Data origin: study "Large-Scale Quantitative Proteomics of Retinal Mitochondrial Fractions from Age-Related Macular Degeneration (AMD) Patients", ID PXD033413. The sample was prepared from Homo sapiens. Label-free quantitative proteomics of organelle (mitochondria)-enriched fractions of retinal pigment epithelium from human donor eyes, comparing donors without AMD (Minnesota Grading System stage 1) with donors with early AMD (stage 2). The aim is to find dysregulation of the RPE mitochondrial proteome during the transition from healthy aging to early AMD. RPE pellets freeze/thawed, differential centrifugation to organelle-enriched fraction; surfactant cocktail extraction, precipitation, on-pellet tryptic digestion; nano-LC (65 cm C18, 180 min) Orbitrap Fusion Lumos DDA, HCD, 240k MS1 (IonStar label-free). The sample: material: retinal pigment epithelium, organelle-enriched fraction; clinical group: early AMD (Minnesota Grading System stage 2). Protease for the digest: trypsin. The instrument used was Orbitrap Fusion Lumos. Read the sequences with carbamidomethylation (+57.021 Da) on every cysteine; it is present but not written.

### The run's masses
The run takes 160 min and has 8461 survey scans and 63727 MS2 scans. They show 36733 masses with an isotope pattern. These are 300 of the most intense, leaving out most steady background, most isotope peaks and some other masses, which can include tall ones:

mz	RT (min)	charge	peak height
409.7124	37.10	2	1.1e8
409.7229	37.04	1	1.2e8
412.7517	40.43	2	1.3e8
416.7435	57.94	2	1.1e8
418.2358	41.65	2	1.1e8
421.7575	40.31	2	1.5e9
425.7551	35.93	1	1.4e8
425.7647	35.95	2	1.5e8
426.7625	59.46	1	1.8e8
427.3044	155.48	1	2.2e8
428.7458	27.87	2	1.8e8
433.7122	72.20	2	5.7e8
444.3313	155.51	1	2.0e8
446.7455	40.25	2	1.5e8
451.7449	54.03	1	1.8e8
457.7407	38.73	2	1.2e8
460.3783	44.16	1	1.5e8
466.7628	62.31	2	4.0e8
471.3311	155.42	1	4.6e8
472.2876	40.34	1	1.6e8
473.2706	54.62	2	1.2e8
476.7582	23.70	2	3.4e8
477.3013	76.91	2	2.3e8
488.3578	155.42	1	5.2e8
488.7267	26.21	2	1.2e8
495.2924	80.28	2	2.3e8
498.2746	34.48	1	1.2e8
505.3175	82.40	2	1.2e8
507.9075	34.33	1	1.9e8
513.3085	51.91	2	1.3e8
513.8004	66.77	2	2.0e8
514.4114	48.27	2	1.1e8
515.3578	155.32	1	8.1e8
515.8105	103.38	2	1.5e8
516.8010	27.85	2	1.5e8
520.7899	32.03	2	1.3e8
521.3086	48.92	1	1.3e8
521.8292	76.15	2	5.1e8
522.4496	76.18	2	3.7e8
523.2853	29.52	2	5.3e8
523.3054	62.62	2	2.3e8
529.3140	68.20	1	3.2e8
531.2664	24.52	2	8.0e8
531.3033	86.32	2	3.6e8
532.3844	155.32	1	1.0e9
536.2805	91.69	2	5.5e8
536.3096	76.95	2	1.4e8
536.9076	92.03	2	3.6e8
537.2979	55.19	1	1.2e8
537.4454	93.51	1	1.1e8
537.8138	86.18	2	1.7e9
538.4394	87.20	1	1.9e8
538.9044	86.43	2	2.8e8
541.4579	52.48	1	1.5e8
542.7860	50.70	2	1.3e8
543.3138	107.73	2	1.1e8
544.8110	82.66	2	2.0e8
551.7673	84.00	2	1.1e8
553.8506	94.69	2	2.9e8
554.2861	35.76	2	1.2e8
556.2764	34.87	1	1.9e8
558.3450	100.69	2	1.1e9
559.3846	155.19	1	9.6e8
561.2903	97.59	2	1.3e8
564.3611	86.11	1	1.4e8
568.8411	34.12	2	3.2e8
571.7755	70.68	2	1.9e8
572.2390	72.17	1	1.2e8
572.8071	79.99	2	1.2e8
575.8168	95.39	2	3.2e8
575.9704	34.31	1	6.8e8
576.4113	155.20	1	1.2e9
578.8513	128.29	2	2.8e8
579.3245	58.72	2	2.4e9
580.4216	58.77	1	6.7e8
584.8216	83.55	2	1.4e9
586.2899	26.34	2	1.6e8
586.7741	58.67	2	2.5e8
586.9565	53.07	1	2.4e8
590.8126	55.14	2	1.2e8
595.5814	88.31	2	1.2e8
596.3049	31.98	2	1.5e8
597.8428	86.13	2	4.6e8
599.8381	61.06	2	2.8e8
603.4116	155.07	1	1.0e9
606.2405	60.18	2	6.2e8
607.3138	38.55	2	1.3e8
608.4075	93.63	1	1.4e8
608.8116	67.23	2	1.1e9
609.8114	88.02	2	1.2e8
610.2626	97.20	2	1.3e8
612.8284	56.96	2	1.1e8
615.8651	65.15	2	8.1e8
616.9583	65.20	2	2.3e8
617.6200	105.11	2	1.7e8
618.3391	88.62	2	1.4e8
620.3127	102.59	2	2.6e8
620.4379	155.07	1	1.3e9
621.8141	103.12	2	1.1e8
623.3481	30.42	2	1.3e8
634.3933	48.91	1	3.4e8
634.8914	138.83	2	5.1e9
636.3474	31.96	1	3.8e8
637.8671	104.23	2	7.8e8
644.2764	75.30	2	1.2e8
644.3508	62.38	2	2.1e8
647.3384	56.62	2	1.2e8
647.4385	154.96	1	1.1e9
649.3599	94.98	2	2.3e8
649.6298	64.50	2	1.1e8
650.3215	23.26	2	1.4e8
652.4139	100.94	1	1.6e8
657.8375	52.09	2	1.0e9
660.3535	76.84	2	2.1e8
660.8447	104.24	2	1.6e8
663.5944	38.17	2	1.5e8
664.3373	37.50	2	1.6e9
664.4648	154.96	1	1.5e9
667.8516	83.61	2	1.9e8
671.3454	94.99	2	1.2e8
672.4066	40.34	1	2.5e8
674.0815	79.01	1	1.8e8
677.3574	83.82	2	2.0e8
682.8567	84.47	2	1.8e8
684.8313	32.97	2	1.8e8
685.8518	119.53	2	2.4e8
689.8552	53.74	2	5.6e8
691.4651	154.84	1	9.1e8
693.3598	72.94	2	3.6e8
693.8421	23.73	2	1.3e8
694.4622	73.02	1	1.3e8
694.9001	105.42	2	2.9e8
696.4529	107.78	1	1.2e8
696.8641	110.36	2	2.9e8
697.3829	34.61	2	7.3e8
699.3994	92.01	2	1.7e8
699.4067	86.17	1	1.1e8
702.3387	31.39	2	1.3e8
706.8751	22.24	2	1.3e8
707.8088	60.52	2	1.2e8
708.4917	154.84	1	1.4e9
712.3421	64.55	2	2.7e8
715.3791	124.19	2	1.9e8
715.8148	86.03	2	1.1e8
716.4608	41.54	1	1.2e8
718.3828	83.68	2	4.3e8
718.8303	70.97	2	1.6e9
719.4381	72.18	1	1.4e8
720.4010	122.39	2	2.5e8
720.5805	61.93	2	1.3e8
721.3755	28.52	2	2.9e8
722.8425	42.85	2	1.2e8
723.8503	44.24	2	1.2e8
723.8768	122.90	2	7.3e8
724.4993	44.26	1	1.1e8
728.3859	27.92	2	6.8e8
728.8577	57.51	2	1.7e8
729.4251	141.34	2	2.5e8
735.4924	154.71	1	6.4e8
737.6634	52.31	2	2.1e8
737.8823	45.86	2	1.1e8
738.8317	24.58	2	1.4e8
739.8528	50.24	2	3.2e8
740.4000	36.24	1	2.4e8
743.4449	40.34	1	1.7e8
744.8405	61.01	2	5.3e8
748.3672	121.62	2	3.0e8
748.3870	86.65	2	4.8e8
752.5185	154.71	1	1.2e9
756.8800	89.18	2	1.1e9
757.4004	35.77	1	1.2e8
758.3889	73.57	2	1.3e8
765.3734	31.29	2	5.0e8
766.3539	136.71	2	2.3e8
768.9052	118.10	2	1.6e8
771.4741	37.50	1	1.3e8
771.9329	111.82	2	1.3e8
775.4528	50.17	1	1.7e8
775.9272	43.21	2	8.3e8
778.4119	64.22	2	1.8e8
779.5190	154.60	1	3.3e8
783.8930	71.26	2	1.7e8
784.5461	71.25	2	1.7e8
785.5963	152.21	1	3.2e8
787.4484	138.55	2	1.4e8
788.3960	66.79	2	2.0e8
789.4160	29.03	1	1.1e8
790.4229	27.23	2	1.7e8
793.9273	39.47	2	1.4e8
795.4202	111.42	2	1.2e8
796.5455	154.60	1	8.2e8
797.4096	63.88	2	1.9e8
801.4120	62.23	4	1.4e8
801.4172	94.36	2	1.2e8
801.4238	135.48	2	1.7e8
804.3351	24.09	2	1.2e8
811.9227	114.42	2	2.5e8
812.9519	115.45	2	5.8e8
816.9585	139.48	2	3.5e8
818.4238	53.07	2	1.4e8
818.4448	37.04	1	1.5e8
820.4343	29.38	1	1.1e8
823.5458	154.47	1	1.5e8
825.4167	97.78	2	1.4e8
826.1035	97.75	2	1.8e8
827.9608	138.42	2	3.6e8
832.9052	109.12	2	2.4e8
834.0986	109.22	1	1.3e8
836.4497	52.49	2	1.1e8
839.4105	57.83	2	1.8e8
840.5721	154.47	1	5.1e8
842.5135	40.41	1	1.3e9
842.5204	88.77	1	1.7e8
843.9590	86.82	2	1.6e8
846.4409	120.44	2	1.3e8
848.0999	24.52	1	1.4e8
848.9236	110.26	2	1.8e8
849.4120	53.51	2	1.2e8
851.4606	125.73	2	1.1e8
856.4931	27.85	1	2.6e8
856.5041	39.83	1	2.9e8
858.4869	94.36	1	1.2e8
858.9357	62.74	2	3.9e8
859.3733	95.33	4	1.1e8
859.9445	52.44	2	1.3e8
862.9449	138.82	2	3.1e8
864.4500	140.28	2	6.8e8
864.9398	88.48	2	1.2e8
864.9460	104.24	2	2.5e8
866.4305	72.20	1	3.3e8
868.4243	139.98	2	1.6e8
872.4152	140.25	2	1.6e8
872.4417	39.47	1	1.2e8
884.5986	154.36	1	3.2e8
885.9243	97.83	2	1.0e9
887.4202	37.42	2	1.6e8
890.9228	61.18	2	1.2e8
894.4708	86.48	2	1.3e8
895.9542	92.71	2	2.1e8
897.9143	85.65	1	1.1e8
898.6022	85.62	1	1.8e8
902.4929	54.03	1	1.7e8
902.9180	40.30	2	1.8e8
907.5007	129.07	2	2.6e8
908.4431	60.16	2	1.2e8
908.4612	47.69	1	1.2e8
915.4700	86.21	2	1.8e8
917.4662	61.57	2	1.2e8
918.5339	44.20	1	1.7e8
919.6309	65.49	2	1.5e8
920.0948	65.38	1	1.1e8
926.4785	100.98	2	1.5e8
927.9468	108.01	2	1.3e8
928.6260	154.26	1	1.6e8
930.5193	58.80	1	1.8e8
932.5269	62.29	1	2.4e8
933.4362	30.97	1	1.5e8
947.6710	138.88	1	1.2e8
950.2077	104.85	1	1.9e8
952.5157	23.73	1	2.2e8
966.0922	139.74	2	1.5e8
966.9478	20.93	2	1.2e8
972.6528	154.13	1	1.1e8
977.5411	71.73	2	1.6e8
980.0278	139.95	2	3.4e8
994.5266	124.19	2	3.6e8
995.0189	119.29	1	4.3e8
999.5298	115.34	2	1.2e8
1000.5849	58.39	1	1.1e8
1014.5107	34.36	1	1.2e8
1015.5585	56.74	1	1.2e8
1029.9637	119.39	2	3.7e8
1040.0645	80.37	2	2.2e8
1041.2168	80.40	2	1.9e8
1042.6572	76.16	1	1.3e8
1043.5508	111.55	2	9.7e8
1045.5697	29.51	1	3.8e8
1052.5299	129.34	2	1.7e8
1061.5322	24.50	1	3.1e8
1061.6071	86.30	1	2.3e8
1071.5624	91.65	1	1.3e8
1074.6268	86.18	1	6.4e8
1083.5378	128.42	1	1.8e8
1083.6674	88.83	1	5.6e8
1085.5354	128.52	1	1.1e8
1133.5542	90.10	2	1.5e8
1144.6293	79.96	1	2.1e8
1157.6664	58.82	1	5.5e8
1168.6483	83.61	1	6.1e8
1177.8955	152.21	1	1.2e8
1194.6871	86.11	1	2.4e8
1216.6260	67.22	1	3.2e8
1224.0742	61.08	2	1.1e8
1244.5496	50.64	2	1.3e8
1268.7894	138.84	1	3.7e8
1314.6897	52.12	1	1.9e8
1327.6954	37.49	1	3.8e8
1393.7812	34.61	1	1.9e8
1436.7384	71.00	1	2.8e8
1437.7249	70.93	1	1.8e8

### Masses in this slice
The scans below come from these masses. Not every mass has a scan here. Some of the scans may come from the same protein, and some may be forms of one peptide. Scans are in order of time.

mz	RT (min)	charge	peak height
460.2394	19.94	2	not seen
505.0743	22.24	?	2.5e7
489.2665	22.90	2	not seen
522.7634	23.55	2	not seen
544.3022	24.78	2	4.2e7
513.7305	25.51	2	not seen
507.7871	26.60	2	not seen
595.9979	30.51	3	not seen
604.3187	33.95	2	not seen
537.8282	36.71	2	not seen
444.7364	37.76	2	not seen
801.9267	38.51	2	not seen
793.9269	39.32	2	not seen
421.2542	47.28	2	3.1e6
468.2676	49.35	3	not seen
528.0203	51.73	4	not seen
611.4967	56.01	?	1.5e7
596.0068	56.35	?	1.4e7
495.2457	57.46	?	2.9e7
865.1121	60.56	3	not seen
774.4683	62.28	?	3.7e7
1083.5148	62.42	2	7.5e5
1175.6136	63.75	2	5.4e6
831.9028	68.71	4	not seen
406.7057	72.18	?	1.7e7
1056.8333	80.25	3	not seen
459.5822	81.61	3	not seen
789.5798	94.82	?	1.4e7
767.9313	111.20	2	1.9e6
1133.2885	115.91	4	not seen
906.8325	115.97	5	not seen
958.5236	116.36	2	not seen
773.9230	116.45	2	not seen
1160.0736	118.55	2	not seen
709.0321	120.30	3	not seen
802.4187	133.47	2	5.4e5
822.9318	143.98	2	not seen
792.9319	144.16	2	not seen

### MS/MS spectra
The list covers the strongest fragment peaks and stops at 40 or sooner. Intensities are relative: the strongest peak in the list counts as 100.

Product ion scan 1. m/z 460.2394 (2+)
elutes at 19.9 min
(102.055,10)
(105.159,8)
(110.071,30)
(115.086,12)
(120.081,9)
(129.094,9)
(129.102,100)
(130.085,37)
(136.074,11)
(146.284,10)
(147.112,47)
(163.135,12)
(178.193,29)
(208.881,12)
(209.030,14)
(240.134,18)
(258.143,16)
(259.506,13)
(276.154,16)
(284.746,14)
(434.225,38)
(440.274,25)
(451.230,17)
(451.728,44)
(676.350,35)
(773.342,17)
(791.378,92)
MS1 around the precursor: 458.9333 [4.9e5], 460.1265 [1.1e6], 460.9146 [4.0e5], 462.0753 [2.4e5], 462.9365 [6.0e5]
Leading candidate: KDEISAEK, probability 99%
Protein: Interphotoreceptor matrix proteoglycan 1 (IMPG1, Q17R60)
Annotated peaks: 102.055 immonium E; 129.102 y1-H2O; 130.085 y1-NH3; 147.112 y1; 258.143 y2-H2O; 276.154 y2; 434.225 y4; 451.230 prec-H2O^2; 451.728 prec-NH3^2; 676.350 y6; 791.378 y7

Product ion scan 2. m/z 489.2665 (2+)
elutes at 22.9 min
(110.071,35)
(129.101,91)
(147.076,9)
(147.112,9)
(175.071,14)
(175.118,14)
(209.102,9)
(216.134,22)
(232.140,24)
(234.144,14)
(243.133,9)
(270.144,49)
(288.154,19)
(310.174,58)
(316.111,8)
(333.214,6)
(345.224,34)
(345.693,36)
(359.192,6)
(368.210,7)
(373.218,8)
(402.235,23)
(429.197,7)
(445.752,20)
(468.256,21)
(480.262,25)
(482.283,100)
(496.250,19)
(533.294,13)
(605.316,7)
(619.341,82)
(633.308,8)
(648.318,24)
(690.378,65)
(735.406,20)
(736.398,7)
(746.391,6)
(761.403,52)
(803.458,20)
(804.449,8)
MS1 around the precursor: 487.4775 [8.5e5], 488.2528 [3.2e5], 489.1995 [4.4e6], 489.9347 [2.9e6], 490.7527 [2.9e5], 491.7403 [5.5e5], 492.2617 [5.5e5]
Leading candidate: SSLAHHLGR, probability 99%
Protein: Retinol dehydrogenase 11 (RDH11, Q8TC12)
Annotated peaks: 110.071 immonium H; 147.076 a2; 175.071 b2; 175.118 y1; 209.102 int AH; 232.140 y2; 270.144 b3-H2O; 288.154 b3; 310.174 y5^2; 345.224 y3; 345.693 y6^2; 359.192 b4; 402.235 y7^2; 445.752 y8^2; 468.256 a5; 480.262 prec-H2O^2; 482.283 y4; 496.250 b5; 605.316 a6; 619.341 y5; 633.308 b6; 690.378 y6; 746.391 b7; 803.458 y7

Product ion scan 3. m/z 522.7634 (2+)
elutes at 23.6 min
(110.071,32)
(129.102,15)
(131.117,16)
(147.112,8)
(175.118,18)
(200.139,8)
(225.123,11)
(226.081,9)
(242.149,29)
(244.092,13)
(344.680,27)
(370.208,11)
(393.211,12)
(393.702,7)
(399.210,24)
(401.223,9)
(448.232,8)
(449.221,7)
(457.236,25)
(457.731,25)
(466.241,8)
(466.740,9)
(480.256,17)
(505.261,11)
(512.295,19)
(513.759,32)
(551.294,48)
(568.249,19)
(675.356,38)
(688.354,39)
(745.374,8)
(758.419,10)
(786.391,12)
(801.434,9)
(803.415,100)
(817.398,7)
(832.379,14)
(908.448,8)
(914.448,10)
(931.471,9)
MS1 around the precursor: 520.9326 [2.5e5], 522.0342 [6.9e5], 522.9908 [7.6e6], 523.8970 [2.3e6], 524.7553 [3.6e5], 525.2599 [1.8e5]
Leading candidate: ENLHAAAYR, probability 99%
Protein: Cytochrome b-c1 complex subunit 2, mitochondrial (UQCRC2, P22695)
Annotated peaks: 110.071 immonium H; 175.118 y1; 226.081 b2-H2O; 244.092 b2; 344.680 y6^2; 401.223 y7^2; 480.256 y4; 513.759 prec-H2O^2; 551.294 y5; 688.354 y6; 801.434 y7

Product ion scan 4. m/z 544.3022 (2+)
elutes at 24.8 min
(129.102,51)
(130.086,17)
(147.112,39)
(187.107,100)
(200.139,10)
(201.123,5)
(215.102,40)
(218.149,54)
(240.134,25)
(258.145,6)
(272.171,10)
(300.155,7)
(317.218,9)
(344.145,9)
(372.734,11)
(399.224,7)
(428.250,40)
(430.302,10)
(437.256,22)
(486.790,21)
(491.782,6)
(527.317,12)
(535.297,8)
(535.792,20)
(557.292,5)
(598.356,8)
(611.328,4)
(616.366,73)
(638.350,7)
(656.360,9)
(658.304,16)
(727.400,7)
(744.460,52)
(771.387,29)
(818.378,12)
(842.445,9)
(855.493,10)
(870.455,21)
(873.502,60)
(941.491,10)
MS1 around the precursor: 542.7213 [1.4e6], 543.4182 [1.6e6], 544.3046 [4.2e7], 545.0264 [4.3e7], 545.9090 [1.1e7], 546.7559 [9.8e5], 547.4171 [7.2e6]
Leading candidate: DVEKGELVAK, probability 99%
Protein: Retinol dehydrogenase 11 (RDH11, Q8TC12)
Annotated peaks: 129.102 y1-H2O; 130.086 y1-NH3; 147.112 y1; 187.107 a2; 200.139 y2-H2O; 201.123 y2-NH3; 215.102 b2; 218.149 y2; 240.134 int EK-H2O; 258.145 int EK; 300.155 int GEL; 317.218 y3; 344.145 b3; 372.734 y7^2; 399.224 int GELV; 428.250 y8-H2O^2; 430.302 y4; 437.256 y8^2; 486.790 y9^2; 535.297 prec-H2O^2; 535.792 prec-NH3^2; 598.356 y6-H2O; 616.366 y6; 658.304 b6; 744.460 y7; 771.387 b7; 855.493 y8-H2O; 870.455 b8; 873.502 y8; 941.491 b9

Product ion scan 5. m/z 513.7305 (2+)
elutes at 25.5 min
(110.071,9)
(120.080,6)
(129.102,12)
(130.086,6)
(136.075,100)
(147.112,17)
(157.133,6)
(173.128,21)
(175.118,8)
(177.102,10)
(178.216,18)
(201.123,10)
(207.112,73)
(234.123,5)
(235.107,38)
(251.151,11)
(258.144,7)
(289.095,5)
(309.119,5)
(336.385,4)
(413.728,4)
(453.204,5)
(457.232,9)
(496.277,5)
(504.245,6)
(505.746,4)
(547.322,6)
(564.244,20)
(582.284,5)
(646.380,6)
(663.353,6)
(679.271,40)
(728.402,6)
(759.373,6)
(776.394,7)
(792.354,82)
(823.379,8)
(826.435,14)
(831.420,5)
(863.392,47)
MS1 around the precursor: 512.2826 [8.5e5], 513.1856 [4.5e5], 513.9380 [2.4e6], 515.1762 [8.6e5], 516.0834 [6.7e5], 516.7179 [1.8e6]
Leading candidate: YALDCQEK, probability 99%
Protein: Regulator of G-protein signaling 9 (RGS9, O75916)
Annotated peaks: 129.102 y1-H2O; 130.086 y1-NH3; 136.075 immonium Y; 147.112 y1; 207.112 a2; 235.107 b2; 258.144 y2-H2O; 289.095 int CQ; 564.244 y4; 679.271 y5; 792.354 y6; 863.392 y7

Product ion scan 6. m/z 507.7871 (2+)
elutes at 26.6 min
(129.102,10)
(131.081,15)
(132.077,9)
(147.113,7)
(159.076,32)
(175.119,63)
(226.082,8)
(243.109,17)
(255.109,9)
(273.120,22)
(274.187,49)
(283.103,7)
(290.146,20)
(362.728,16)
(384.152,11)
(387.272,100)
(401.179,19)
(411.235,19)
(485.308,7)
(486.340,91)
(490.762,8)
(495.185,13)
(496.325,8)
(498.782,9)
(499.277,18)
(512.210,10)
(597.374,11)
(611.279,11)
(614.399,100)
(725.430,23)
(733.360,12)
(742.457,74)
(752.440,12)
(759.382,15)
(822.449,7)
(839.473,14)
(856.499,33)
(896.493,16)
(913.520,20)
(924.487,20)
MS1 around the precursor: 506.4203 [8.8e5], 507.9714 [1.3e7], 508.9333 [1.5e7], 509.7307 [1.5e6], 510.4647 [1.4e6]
Leading candidate: TGNQQVLVR, probability 99%
Protein: Retinol dehydrogenase 11 (RDH11, Q8TC12)
Annotated peaks: 131.081 a2; 159.076 b2; 175.119 y1; 243.109 int NQ; 255.109 b3-H2O; 273.120 b3; 274.187 y2; 384.152 b4-NH3; 387.272 y3; 401.179 b4; 486.340 y4; 498.782 prec-H2O^2; 499.277 prec-NH3^2; 512.210 b5-NH3; 597.374 y5-NH3; 611.279 b6-NH3; 614.399 y5; 725.430 y6-NH3; 742.457 y6; 822.449 b8-H2O; 839.473 y7-NH3; 856.499 y7; 896.493 y8-NH3; 913.520 y8

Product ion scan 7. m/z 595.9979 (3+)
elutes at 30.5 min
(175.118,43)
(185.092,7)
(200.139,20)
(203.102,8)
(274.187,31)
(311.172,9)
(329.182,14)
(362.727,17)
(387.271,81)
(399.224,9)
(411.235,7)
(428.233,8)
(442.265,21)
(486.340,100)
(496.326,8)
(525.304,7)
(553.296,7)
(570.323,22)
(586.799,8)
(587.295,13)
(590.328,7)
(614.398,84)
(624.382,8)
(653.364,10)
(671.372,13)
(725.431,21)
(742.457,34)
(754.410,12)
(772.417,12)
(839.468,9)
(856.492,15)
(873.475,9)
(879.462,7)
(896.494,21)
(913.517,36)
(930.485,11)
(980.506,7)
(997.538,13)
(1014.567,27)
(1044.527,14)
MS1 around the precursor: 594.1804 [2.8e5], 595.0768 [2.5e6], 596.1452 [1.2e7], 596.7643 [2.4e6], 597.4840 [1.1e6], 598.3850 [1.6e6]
Compared with scan 6, this peptide measures about 771.41 Da heavier. Shared peaks include scan 6's y1, y2, y3, y4, y5, y6, y7 and y8. Shifted by that mass: that scan's b2 to 930.485 (b9 here), b3 to 1044.527 (b10 here).
Leading candidate: AKEIQTTTGNQQVLVR, probability 99%
Protein: Retinol dehydrogenase 11 (RDH11, Q8TC12)
Annotated peaks: 175.118 y1; 185.092 int TT-H2O; 200.139 b2; 203.102 int TT; 274.187 y2; 311.172 b3-H2O; 329.182 b3; 387.271 y3; 428.233 b8-H2O^2; 442.265 b4; 486.340 y4; 553.296 b5-NH3; 570.323 b5; 586.799 b11^2; 590.328 prec-NH3^3; 614.398 y5; 653.364 b6-H2O; 671.372 b6; 725.431 y6-NH3; 742.457 y6; 754.410 b7-H2O; 772.417 b7; 839.468 y7-NH3; 856.492 y7; 896.494 y8-NH3; 913.517 y8; 930.485 b9; 997.538 y9-NH3; 1014.567 y9; 1044.527 b10

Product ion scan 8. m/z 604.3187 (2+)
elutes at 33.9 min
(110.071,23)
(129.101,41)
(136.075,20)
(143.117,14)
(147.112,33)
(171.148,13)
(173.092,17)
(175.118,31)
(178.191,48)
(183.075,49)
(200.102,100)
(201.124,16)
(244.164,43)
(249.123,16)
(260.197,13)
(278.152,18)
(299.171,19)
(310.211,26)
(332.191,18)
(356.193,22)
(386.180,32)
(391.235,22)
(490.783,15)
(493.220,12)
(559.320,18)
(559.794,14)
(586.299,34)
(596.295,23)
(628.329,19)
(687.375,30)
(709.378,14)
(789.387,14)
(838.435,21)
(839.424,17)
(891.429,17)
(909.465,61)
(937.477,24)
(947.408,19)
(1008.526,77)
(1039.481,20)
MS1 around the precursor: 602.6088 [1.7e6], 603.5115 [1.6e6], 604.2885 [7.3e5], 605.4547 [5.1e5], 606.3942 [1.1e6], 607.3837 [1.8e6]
Leading candidate: AQVAEITYGQK, probability 99%
Protein: Erlin-2 (ERLIN2, O94905)
Annotated peaks: 129.101 y1-H2O; 136.075 immonium Y; 147.112 y1; 183.075 b2-NH3; 200.102 b2; 299.171 b3; 332.191 y3; 559.794 y10-H2O^2; 596.295 y5; 709.378 y6; 838.435 y7; 909.465 y8; 1008.526 y9

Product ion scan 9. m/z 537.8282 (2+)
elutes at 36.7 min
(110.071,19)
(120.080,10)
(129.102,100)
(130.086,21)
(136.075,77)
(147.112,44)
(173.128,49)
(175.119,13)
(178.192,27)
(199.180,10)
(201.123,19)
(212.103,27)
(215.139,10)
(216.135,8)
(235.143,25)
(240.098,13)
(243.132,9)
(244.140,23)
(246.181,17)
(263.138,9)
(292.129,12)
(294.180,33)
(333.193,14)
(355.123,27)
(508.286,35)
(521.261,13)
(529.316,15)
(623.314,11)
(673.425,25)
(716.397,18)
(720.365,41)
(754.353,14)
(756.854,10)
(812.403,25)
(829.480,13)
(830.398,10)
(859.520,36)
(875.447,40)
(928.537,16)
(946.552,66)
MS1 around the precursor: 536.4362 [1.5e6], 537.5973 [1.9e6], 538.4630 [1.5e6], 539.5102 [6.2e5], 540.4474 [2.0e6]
Leading candidate: KSSVSLGGIVK, probability 99%
Protein: Regulator of G-protein signaling 9 (RGS9, O75916)
Annotated peaks: 129.102 y1-H2O; 130.086 y1-NH3; 147.112 y1; 216.135 b2; 246.181 y2; 529.316 prec-NH3^2; 673.425 y7; 716.397 b8; 829.480 b9; 859.520 y9; 928.537 b10; 946.552 y10

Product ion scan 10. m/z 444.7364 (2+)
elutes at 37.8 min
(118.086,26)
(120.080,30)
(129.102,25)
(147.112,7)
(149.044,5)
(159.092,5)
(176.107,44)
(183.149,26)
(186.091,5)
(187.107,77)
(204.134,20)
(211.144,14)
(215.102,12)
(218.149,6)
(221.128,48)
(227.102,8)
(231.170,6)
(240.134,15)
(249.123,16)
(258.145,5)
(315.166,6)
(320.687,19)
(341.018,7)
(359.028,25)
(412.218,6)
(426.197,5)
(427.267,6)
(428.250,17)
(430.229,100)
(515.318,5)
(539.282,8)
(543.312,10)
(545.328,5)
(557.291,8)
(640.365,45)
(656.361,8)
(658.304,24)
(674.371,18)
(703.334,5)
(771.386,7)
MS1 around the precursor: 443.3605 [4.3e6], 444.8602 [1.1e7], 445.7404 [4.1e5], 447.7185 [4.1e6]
Compared with scan 4, this peptide measures about 199.13 Da lighter. The peaks in common include that scan's b2, b6 and b7. Shifted by that mass: scan 4's y3 to 118.086 (y1 here), y4 to 231.170 (y2 here), y7 to 545.328 (y5 here), y8 to 674.371 (y6 here).
Leading candidate: DVEKGELV, probability 95%
Protein: Retinol dehydrogenase 11 (RDH11, Q8TC12)
Annotated peaks: 118.086 y1; 187.107 a2; 215.102 b2; 231.170 y2; 315.166 int EKG; 428.250 int KGEL; 545.328 y5; 656.361 y6-H2O; 658.304 b6; 674.371 y6; 771.386 b7

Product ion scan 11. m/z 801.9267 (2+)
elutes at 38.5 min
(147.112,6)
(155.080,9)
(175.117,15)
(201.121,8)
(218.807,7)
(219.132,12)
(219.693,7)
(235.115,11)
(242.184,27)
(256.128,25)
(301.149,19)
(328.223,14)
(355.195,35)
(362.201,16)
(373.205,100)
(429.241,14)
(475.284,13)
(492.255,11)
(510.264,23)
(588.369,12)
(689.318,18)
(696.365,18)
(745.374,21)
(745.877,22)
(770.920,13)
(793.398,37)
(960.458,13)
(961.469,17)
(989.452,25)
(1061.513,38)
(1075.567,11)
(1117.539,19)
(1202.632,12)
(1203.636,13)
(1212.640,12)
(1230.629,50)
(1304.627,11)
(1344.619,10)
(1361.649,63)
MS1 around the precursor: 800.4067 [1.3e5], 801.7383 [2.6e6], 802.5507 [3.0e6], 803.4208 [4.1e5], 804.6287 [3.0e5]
Leading candidate: LKGSGVTTYSVHPGTV, probability 99%
Protein: Retinol dehydrogenase 11 (RDH11, Q8TC12)
Annotated peaks: 155.080 int PG; 201.121 y2-H2O; 219.132 y2; 235.115 int HP; 242.184 b2; 256.128 int PGT; 301.149 int GSGV; 355.195 y4-H2O; 373.205 y4; 492.255 y5-H2O; 510.264 y5; 696.365 y7; 745.374 y15^2; 745.877 y15^2 isotope; 793.398 prec-NH3^2; 960.458 y9; 1061.513 y10; 1075.567 b11-H2O; 1202.632 a12; 1203.636 a12 isotope; 1212.640 b12-H2O; 1230.629 b12; 1304.627 y13; 1361.649 y14

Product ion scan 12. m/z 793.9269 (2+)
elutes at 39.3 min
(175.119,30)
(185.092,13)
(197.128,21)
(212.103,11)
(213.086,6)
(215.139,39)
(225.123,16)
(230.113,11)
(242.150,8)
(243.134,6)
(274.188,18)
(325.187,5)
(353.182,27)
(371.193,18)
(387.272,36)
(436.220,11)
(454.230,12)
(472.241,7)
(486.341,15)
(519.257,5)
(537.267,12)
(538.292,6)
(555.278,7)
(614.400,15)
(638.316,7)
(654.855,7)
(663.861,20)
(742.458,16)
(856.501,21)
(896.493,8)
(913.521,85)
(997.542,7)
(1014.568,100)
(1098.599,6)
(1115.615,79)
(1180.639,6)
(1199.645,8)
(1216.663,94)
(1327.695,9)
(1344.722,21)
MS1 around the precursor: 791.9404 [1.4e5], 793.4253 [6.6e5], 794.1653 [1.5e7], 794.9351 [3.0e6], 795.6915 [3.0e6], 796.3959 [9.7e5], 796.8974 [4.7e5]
Against scan 7, this peptide measures about 199.13 Da lighter. The peaks in common include scan 7's y2, y3, y4, y5, y6, y7, y8 and y9. Moved by the same mass: scan 7's b4 to 243.134 (b2 here), b5 to 371.193 (b3 here), b6 to 472.241 (b4 here).
Leading candidate: EIQTTTGNQQVLVR, probability 99%
Protein: Retinol dehydrogenase 11 (RDH11, Q8TC12)
Annotated peaks: 175.119 y1; 212.103 int QT-H2O; 215.139 a2; 225.123 b2-H2O; 230.113 int QT; 242.150 int IQ; 243.134 b2; 274.188 y2; 353.182 b3-H2O; 371.193 b3; 387.272 y3; 454.230 b4-H2O; 472.241 b4; 486.341 y4; 555.278 b5-H2O; 614.400 y5; 663.861 y12-H2O^2; 742.458 y6; 856.501 y7; 896.493 y8-NH3; 913.521 y8; 997.542 y9-NH3; 1014.568 y9; 1098.599 y10-NH3; 1115.615 y10; 1199.645 y11-NH3; 1216.663 y11; 1327.695 y12-NH3; 1344.722 y12

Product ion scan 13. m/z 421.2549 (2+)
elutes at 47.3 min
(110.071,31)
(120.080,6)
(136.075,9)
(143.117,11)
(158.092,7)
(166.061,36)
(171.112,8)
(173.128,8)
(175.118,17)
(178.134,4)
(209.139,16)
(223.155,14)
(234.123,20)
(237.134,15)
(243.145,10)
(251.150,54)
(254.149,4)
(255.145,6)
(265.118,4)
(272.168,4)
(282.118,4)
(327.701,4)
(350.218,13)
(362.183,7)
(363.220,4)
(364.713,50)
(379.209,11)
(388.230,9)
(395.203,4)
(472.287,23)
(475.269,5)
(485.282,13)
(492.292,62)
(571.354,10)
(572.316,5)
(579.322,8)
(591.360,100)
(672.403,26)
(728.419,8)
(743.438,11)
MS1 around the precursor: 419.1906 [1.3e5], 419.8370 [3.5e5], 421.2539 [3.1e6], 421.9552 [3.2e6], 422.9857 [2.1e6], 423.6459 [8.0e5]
Leading candidate: IHVLGFR, probability 99%
Protein: Interphotoreceptor matrix proteoglycan 1 (IMPG1, Q17R60)
Annotated peaks: 110.071 immonium H; 120.080 immonium F; 143.117 int LG-CO; 158.092 y1-NH3; 171.112 int LG; 175.118 y1; 209.139 int HV-CO; 223.155 a2; 237.134 int HV; 251.150 b2; 350.218 b3; 362.183 y3-NH3; 364.713 y6^2; 379.209 y3; 475.269 y4-NH3; 492.292 y4; 591.360 y5; 728.419 y6

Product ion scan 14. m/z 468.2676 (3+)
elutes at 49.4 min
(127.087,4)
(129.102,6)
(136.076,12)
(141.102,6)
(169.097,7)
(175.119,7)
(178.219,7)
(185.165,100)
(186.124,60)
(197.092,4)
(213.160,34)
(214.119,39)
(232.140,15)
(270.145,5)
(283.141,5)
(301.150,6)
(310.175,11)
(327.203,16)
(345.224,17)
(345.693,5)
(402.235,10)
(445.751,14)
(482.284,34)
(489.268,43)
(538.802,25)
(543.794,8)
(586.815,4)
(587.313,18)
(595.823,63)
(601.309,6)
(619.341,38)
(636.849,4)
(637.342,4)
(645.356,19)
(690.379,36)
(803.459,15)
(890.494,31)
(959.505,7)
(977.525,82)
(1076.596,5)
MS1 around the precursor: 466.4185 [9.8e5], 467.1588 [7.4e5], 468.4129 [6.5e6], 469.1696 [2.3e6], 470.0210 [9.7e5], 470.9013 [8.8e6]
Against scan 2, this peptide measures about 425.26 Da heavier. The peaks in common include scan 2's y4, y5, y5^2, y6, y6^2, y7, y7^2 and y8^2.
Leading candidate: IVNVSSLAHHLGR, probability 99%
Protein: Retinol dehydrogenase 11 (RDH11, Q8TC12)
Annotated peaks: 175.119 y1; 185.165 a2; 186.124 int VN-CO; 213.160 b2; 214.119 int VN; 232.140 y2; 283.141 int NVS-H2O; 301.150 int NVS; 310.175 y5^2; 327.203 b3; 345.224 y3; 345.693 y6^2; 402.235 y7^2; 445.751 y8^2; 482.284 y4; 489.268 y9^2; 538.802 y10^2; 586.815 y11-H2O^2; 587.313 y11-NH3^2; 595.823 y11^2; 619.341 y5; 636.849 y12-NH3^2; 645.356 y12^2; 690.379 y6; 803.459 y7; 890.494 y8; 977.525 y9; 1076.596 y10

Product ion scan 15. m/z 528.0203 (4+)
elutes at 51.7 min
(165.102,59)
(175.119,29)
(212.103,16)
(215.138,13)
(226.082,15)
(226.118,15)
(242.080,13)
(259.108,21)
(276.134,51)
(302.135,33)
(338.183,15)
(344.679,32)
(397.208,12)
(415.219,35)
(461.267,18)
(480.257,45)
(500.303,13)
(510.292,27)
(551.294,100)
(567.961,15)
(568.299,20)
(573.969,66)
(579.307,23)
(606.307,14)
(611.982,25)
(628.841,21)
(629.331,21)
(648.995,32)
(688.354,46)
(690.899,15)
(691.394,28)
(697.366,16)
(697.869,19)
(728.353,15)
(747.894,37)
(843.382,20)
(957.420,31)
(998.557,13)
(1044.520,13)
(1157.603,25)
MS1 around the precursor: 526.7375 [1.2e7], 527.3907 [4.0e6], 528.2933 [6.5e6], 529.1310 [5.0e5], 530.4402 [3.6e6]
Compared with scan 3, the neutral mass is about 1064.54 Da heavier. The peaks in common include scan 3's y1, y4, y5, y6 and y6^2.
Leading candidate: FQNPQTHVIENLHAAAYR, probability 99%
Protein: Cytochrome b-c1 complex subunit 2, mitochondrial (UQCRC2, P22695)
Annotated peaks: 175.119 y1; 212.103 int NP; 226.118 int PQ; 259.108 b2-NH3; 276.134 b2; 338.183 y2; 344.679 y6^2; 480.257 y4; 551.294 y5; 573.969 y15^3; 579.307 y10^2; 611.982 y16^3; 628.841 y11^2; 688.354 y6; 697.366 y12^2; 697.869 y12^2 isotope; 747.894 y13^2; 1044.520 y9; 1157.603 y10

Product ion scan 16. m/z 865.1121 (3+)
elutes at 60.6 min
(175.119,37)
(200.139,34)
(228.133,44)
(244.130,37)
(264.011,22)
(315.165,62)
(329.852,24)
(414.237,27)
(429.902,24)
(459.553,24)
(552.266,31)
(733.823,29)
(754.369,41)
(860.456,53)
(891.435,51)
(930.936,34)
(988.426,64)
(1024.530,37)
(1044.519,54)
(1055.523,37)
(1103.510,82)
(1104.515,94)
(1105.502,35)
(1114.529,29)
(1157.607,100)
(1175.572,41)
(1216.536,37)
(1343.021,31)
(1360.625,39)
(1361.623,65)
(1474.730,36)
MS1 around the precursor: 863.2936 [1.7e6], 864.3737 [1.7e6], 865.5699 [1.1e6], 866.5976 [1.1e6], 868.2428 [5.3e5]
Compared with scan 15, the neutral mass is about 484.26 Da heavier. Shared peaks include that scan's y1, y9 and y10.
Leading candidate: DKAVAFQNPQTHVIENLHAAAYR, probability 90%
Protein: Cytochrome b-c1 complex subunit 2, mitochondrial (UQCRC2, P22695)
Annotated peaks: 175.119 y1; 244.130 b2; 315.165 b3; 414.237 b4; 860.456 y15^2; 1044.519 y9; 1157.607 y10

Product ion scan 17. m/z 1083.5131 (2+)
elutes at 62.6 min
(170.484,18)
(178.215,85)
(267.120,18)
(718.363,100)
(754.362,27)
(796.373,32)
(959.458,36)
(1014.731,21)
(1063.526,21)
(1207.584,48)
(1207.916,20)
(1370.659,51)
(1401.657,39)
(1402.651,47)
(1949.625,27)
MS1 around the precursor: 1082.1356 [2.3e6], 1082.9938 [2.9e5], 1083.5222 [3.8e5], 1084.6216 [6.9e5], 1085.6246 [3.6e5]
Leading candidate: VTSEELHYFVQN[Deamidated]HFTSAR, probability 60%
Protein: Cytochrome b-c1 complex subunit 2, mitochondrial (UQCRC2, P22695), if the peptide is right
Annotated peaks: 718.363 y6; 754.362 y12^2; 796.373 b7; 959.458 b8; 1207.584 y10; 1370.659 y11

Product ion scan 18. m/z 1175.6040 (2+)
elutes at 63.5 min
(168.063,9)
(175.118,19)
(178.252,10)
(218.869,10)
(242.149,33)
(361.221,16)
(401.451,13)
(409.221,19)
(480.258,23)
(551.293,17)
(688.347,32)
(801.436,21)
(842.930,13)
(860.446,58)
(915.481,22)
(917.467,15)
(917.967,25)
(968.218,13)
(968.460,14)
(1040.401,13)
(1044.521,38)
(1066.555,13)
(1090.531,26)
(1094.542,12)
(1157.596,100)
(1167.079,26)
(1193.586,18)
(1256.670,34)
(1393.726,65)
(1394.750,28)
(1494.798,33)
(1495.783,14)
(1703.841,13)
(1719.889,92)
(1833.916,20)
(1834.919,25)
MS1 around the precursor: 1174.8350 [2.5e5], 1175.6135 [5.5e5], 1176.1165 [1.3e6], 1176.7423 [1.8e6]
Against scan 15, the neutral mass is about 241.14 Da heavier. Shared peaks include that scan's y1, y4, y5, y6, y9 and y10.
Leading candidate: AVAFQNPQTHVIENLHAAAYR, probability 99%
Protein: Cytochrome b-c1 complex subunit 2, mitochondrial (UQCRC2, P22695)
Annotated peaks: 175.118 y1; 242.149 b3; 409.221 y3; 480.258 y4; 551.293 y5; 688.347 y6; 801.436 y7; 860.446 y15^2; 915.481 y8; 917.467 y16^2; 917.967 y16^2 isotope; 1044.521 y9; 1094.542 b10; 1157.596 y10; 1167.079 prec-NH3^2; 1193.586 b11; 1256.670 y11; 1393.726 y12; 1494.798 y13; 1719.889 y15; 1833.916 y16; 1834.919 y16 isotope

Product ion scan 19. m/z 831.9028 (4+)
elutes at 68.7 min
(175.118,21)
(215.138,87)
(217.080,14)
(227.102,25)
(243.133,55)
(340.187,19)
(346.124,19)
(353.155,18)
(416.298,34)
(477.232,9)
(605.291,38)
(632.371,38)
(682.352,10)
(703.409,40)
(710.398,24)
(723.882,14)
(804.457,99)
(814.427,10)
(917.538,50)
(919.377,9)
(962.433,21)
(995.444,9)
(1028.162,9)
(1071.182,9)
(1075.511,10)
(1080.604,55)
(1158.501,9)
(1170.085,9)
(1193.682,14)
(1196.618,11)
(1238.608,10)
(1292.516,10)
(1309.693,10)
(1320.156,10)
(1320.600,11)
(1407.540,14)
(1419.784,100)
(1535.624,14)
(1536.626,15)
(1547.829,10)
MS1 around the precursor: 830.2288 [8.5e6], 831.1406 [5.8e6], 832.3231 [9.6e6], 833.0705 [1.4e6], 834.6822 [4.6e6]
Leading candidate: IESEEVYHGTMEEDKQPEIYLTATDLKR, probability 90%
Protein: Interphotoreceptor matrix proteoglycan 1 (IMPG1, Q17R60)
Annotated peaks: 175.118 y1; 215.138 a2; 217.080 int ES; 227.102 int PE; 243.133 b2; 340.187 int PEI; 346.124 int ESE; 416.298 y3; 632.371 y5; 703.409 y6; 710.398 y12^2; 804.457 y7; 917.538 y8; 1028.162 y26^3; 1071.182 y27^3; 1080.604 y9; 1193.682 y10; 1419.784 y12; 1547.829 y13

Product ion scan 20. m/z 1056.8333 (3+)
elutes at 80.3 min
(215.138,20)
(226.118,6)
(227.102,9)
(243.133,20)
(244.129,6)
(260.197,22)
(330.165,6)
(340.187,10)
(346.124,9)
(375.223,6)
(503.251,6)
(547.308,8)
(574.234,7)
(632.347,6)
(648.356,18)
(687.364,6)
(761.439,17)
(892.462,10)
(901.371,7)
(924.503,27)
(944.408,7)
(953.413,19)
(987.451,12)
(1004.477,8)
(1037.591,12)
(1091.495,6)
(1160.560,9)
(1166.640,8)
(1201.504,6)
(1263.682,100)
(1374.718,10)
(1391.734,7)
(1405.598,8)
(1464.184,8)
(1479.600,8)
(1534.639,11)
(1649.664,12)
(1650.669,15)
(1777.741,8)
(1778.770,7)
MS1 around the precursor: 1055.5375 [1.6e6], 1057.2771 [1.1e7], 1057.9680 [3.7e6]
Against scan 19, this peptide measures about 156.10 Da lighter. The peaks in common include scan 19's b2. Moved by the same mass: scan 19's y3 to 260.197 (y2 here), y6 to 547.308 (y5 here), y7 to 648.356 (y6 here), y8 to 761.439 (y7 here), y9 to 924.503 (y8 here).
Leading candidate: IESEEVYHGTMEEDKQPEIYLTATDLK, probability 99%
Protein: Interphotoreceptor matrix proteoglycan 1 (IMPG1, Q17R60)
Annotated peaks: 215.138 a2; 226.118 int QP; 227.102 int PE; 243.133 b2; 244.129 int DK; 260.197 y2; 330.165 b3; 340.187 int PEI; 346.124 int ESE; 375.223 y3; 503.251 int PEIY; 547.308 y5; 632.347 y11^2; 648.356 y6; 687.364 y12-H2O^2; 761.439 y7; 924.503 y8; 944.408 b16-H2O^2; 953.413 b16^2; 987.451 b8; 1037.591 y9; 1166.640 y10; 1263.682 y11; 1374.718 y12-NH3; 1391.734 y12; 1405.598 b12; 1534.639 b13; 1649.664 b14; 1650.669 b14 isotope; 1777.741 b15

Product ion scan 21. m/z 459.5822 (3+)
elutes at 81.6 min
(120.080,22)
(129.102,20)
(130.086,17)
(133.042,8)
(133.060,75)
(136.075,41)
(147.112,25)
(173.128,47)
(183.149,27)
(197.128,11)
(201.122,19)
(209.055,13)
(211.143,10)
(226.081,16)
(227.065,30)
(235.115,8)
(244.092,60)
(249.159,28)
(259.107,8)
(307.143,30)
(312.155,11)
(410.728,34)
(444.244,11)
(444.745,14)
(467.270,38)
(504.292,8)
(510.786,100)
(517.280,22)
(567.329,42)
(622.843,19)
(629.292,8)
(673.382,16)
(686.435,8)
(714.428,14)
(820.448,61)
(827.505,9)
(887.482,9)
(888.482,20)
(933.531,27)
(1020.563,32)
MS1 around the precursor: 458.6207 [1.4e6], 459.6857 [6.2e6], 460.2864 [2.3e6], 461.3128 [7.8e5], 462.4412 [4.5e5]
Leading candidate: DQLSLFRPLCK, probability 99%
Protein: 2-hydroxyacyl-CoA lyase 2 (ILVBL, A1L0T0)
Annotated peaks: 120.080 immonium F; 129.102 y1-H2O; 130.086 y1-NH3; 133.042 immonium C(cam); 147.112 y1; 173.128 int LS-CO; 183.149 int PL-CO; 201.122 int LS; 211.143 int PL; 226.081 b2-H2O; 227.065 b2-NH3; 244.092 b2; 307.143 y2; 410.728 y6^2; 467.270 y7^2; 504.292 int SLFR; 510.786 y8^2; 517.280 y4; 567.329 y9^2; 622.843 y10-NH3^2; 673.382 y5; 820.448 y6; 933.531 y7; 1020.563 y8

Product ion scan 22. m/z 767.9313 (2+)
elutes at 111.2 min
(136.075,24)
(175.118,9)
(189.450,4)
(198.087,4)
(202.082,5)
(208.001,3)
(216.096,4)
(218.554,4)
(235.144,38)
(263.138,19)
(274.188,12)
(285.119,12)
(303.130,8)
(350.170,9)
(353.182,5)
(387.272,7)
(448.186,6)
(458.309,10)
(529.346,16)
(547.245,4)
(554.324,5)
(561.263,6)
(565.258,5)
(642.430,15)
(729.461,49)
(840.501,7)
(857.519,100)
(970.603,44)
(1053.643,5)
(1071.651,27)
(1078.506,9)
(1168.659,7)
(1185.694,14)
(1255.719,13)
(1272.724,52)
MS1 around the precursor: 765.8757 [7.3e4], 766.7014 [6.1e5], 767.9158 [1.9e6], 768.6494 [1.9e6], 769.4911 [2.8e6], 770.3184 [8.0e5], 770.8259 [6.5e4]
Leading candidate: VYSNTIQSLAAIVR, probability 99%
Protein: Guanine nucleotide-binding protein G(o) subunit alpha (GNAO1, P09471)
Annotated peaks: 136.075 immonium Y; 175.118 y1; 198.087 int NT-H2O; 202.082 int SN; 216.096 int NT; 235.144 a2; 263.138 b2; 274.188 y2; 285.119 int SNT-H2O; 303.130 int SNT; 350.170 b3; 387.272 y3; 458.309 y4; 529.346 y5; 547.245 b5-H2O; 565.258 b5; 642.430 y6; 729.461 y7; 840.501 y8-NH3; 857.519 y8; 970.603 y9; 1053.643 y10-H2O; 1071.651 y10; 1168.659 y11-NH3; 1185.694 y11; 1272.724 y12

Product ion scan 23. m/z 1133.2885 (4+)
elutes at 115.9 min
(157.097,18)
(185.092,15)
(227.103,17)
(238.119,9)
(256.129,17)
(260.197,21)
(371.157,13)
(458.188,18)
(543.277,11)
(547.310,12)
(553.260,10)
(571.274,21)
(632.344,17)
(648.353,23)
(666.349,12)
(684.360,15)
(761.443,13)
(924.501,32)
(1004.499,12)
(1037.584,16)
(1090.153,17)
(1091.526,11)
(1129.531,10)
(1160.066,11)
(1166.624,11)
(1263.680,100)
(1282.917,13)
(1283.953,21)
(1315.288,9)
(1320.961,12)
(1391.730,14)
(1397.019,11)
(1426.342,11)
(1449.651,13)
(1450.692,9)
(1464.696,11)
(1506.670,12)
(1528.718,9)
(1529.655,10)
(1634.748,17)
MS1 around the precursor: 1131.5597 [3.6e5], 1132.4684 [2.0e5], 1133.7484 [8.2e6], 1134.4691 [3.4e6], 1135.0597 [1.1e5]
Against scan 20, this peptide measures about 1361.65 Da heavier. The peaks in common include that scan's y6, y7, y8, y9, y10, y11, y11^2 and y12.
Leading candidate: SPASDLLSFDSNKIESEEVYHGTMEEDKQPEIYLTATDLK, probability 90%
Protein: Interphotoreceptor matrix proteoglycan 1 (IMPG1, Q17R60)
Annotated peaks: 157.097 a2; 185.092 b2; 227.103 int PE; 238.119 b3-H2O; 256.129 b3; 260.197 y2; 371.157 int PASD; 458.188 b5; 543.277 a6; 547.310 y5; 553.260 b6-H2O; 571.274 b6; 632.344 y11^2; 648.353 y6; 666.349 b7-H2O; 684.360 b7; 761.443 y7; 924.501 y8; 1037.584 y9; 1091.526 y19^2; 1160.066 y20^2; 1166.624 y10; 1263.680 y11; 1282.917 y33^3; 1391.730 y12

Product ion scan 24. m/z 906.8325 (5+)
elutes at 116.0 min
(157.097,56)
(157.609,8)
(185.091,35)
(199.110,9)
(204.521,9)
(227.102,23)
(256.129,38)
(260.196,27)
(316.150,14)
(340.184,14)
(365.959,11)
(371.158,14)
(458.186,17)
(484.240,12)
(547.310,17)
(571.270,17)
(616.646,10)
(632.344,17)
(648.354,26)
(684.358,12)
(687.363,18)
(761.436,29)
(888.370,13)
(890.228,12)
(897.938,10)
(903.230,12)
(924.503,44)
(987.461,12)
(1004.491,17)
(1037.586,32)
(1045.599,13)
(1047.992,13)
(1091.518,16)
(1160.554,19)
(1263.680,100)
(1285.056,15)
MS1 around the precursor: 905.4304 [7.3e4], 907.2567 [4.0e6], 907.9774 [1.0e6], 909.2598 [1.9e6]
The same neutral mass as scan 23, at another charge and at about the same time. Recurring here: that scan's y5, y6, y7, y8, y9, y11, y11^2 and y19^2.
Leading candidate: SPASDLLSFDSNKIESEEVYHGTMEEDKQPEIYLTATDLK, probability 90%
Protein: Interphotoreceptor matrix proteoglycan 1 (IMPG1, Q17R60)
Annotated peaks: 157.097 a2; 185.091 b2; 227.102 int PE; 256.129 b3; 260.196 y2; 316.150 int SDL; 340.184 int PEI; 371.158 int PASD; 458.186 b5; 484.240 int PASDL; 547.310 y5; 571.270 b6; 632.344 y11^2; 648.354 y6; 684.358 b7; 687.363 y12-H2O^2; 761.436 y7; 903.230 prec-H2O^5; 924.503 y8; 1037.586 y9; 1091.518 y19^2; 1263.680 y11

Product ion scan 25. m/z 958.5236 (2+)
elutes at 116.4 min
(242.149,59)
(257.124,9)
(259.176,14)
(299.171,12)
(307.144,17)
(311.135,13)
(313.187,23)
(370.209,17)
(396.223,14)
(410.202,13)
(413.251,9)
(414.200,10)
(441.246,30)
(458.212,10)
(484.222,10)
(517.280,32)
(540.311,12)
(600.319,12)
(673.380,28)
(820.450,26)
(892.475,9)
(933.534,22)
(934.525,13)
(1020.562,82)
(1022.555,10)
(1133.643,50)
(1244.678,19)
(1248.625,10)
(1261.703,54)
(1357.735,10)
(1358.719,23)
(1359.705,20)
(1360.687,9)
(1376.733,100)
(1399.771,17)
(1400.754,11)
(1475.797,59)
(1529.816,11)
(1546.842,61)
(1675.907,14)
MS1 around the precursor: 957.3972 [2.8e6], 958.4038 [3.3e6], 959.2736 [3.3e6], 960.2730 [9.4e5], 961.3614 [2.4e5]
Compared with scan 21, this peptide measures about 539.31 Da heavier. Recurring here: that scan's y2, y4, y5, y6, y7 and y8.
Leading candidate: GALQAVDQLSLFRPLCK, probability 99%
Protein: 2-hydroxyacyl-CoA lyase 2 (ILVBL, A1L0T0)
Annotated peaks: 242.149 b3; 299.171 int QAV; 307.144 y2; 313.187 int ALQ; 370.209 b4; 413.251 a5; 414.200 int QAVD; 441.246 b5; 517.280 y4; 540.311 b6; 673.380 y5; 820.450 y6; 933.534 y7; 1020.562 y8; 1133.643 y9; 1244.678 y10-NH3; 1261.703 y10; 1358.719 y11-H2O; 1359.705 y11-NH3; 1376.733 y11; 1399.771 b13; 1475.797 y12; 1529.816 y13-NH3; 1546.842 y13

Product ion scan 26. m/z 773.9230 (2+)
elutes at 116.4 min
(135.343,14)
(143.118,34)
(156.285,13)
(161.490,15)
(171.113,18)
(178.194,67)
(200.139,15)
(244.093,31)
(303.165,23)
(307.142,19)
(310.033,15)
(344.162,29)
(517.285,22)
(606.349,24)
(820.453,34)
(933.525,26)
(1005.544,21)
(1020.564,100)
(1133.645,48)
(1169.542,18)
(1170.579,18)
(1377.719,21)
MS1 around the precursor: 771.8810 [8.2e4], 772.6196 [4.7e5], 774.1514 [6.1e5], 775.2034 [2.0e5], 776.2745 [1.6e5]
Against scan 21, this peptide measures about 170.11 Da heavier. Recurring here: that scan's y2, y4, y6, y7 and y8.
Leading candidate: AVDQLSLFRPLCK, probability 99%
Protein: 2-hydroxyacyl-CoA lyase 2 (ILVBL, A1L0T0)
Annotated peaks: 143.118 a2; 171.113 b2; 244.093 int DQ; 307.142 y2; 517.285 y4; 820.453 y6; 933.525 y7; 1020.564 y8; 1133.645 y9

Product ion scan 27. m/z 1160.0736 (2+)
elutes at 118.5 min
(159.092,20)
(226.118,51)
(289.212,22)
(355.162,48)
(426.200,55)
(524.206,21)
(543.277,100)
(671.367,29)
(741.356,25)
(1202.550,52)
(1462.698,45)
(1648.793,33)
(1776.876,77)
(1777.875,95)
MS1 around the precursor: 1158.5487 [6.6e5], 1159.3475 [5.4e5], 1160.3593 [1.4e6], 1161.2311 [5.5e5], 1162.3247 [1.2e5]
Leading candidate: NREEMLLNSDIFWKPQEAV, probability 60%
Protein: 2-hydroxyacyl-CoA lyase 2 (ILVBL, A1L0T0), if the peptide is right
Annotated peaks: 159.092 immonium W; 226.118 int PQ; 355.162 int PQE; 426.200 int PQEA; 543.277 y5; 671.367 y6; 1202.550 b10; 1462.698 b12; 1648.793 b13; 1776.876 b14; 1777.875 b14 isotope

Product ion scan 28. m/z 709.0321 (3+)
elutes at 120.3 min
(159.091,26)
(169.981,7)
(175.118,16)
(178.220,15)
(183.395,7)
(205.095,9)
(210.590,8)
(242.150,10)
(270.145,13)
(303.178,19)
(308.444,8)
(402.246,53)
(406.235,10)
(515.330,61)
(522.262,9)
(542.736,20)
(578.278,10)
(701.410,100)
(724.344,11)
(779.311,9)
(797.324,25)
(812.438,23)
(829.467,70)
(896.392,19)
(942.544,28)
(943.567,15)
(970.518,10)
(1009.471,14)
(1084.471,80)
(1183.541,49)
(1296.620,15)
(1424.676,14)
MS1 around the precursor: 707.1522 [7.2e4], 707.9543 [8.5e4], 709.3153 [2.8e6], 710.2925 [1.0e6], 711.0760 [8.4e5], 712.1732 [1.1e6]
Leading candidate: TSVPHAMTGSDVLQWIVQR, probability 99%
Protein: Regulator of G-protein signaling 9 (RGS9, O75916)
Annotated peaks: 159.091 immonium W; 175.118 y1; 242.150 int LQ; 270.145 b3-H2O; 303.178 y2; 402.246 y3; 515.330 y4; 522.262 b5; 542.736 b11^2; 701.410 y5; 724.344 b7; 812.438 y6-NH3; 829.467 y6; 942.544 y7; 1084.471 b11; 1183.541 b12; 1296.620 b13; 1424.676 b14

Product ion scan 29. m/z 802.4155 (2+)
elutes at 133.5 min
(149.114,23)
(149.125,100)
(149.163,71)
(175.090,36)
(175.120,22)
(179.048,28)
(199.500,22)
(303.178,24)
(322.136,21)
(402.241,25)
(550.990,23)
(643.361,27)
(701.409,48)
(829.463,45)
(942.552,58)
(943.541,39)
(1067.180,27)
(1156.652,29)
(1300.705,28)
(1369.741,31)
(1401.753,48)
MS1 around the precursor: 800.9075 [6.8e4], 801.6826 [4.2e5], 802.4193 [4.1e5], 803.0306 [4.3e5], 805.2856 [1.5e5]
Compared with scan 28, this peptide measures about 521.26 Da lighter. The peaks in common include scan 28's y1, y2, y3, y5, y6 and y7.
Leading candidate: AMTGSDVLQWIVQR, probability 99%
Protein: Regulator of G-protein signaling 9 (RGS9, O75916)
Annotated peaks: 175.090 a2; 175.120 y1; 303.178 y2; 402.241 y3; 701.409 y5; 829.463 y6; 942.552 y7; 1156.652 y9; 1300.705 y11; 1401.753 y12

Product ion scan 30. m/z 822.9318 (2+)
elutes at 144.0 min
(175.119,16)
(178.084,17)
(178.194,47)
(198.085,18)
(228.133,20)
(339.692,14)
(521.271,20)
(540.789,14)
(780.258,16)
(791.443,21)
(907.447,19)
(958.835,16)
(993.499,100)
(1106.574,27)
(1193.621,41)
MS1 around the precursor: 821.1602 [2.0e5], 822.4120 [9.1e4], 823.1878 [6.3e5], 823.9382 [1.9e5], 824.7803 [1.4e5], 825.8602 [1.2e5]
Leading candidate: [Gln->pyro-Glu]-QIVQSISDLNEIFR, probability 90%
Protein: Syntaxin-16 (STX16, O14662)
Annotated peaks: 175.119 y1; 228.133 int VQ; 521.271 b5-H2O; 791.443 y6; 993.499 y8; 1106.574 y9; 1193.621 y10

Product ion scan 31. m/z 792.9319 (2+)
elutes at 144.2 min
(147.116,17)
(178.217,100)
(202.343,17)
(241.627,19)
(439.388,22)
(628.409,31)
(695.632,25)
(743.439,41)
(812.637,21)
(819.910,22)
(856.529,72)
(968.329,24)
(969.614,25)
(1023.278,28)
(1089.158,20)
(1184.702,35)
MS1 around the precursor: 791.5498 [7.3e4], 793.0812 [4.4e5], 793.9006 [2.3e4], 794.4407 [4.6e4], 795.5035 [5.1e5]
Leading candidate: GDVENTILDILGGLR, probability 90%
Protein: GMP reductase 1 (GMPR, P36959)
Annotated peaks: 628.409 y6; 743.439 y7; 856.529 y8; 969.614 y9; 1184.702 y11

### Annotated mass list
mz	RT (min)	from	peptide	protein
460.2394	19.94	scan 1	KDEISAEK	IMPG1
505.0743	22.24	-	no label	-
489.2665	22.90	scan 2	SSLAHHLGR	RDH11
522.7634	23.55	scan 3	ENLHAAAYR	UQCRC2
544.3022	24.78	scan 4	DVEKGELVAK	RDH11
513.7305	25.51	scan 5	YALDCQEK	RGS9
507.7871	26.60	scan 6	TGNQQVLVR	RDH11
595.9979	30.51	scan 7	AKEIQTTTGNQQVLVR	RDH11
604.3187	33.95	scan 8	AQVAEITYGQK	ERLIN2
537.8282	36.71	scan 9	KSSVSLGGIVK	RGS9
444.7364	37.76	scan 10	DVEKGELV	RDH11
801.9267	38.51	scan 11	LKGSGVTTYSVHPGTV	RDH11
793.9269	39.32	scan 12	EIQTTTGNQQVLVR	RDH11
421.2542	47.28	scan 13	IHVLGFR	IMPG1
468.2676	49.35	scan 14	IVNVSSLAHHLGR	RDH11
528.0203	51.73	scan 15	FQNPQTHVIENLHAAAYR	UQCRC2
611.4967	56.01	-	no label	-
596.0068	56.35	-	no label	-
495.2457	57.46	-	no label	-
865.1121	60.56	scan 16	DKAVAFQNPQTHVIENLHAAAYR	UQCRC2
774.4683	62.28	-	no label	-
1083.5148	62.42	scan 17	VTSEELHYFVQN[Deamidated]HFTSAR (uncertain)	UQCRC2, if the peptide is right
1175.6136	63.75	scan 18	AVAFQNPQTHVIENLHAAAYR	UQCRC2
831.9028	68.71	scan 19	IESEEVYHGTMEEDKQPEIYLTATDLKR	IMPG1
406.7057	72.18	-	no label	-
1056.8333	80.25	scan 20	IESEEVYHGTMEEDKQPEIYLTATDLK	IMPG1
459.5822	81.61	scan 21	DQLSLFRPLCK	ILVBL
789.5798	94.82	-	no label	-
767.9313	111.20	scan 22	VYSNTIQSLAAIVR	GNAO1
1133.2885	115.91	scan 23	SPASDLLSFDSNKIESEEVYHGTMEEDKQPEIYLTATDLK	IMPG1
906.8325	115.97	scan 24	SPASDLLSFDSNKIESEEVYHGTMEEDKQPEIYLTATDLK	IMPG1
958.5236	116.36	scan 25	GALQAVDQLSLFRPLCK	ILVBL
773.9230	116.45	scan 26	AVDQLSLFRPLCK	ILVBL
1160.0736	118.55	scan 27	NREEMLLNSDIFWKPQEAV (uncertain)	ILVBL, if the peptide is right
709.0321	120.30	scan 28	TSVPHAMTGSDVLQWIVQR	RGS9
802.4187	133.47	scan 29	AMTGSDVLQWIVQR	RGS9
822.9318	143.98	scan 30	[Gln->pyro-Glu]-QIVQSISDLNEIFR	STX16
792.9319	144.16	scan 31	GDVENTILDILGGLR	GMPR

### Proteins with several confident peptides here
- Scans 1, 13, 19, 20, 23 and 24: 5 peptides of Interphotoreceptor matrix proteoglycan 1 (IMPG1, Q17R60). These scans cover residues 167-174, 283-289 and 317-357 of its 797 residues.
- Scans 2, 4, 6, 7, 10, 11, 12 and 14: 8 peptides of Retinol dehydrogenase 11 (RDH11, Q8TC12). These scans cover residues 74-97, 172-184 and 220-235 of its 318 residues.
- Scans 3, 15, 16 and 18: 4 peptides of Cytochrome b-c1 complex subunit 2, mitochondrial (UQCRC2, P22695). These scans cover residues 161-183 of its 453 residues. Scan 17 may belong here too.
- Scans 5, 9, 28 and 29: 4 peptides of Regulator of G-protein signaling 9 (RGS9, O75916). These scans cover residues 44-62, 178-185 and 242-252 of its 674 residues.
- Scans 21, 25 and 26: 3 peptides of 2-hydroxyacyl-CoA lyase 2 (ILVBL, A1L0T0). These scans cover residues 158-174 of its 632 residues. Scan 27 may belong here too.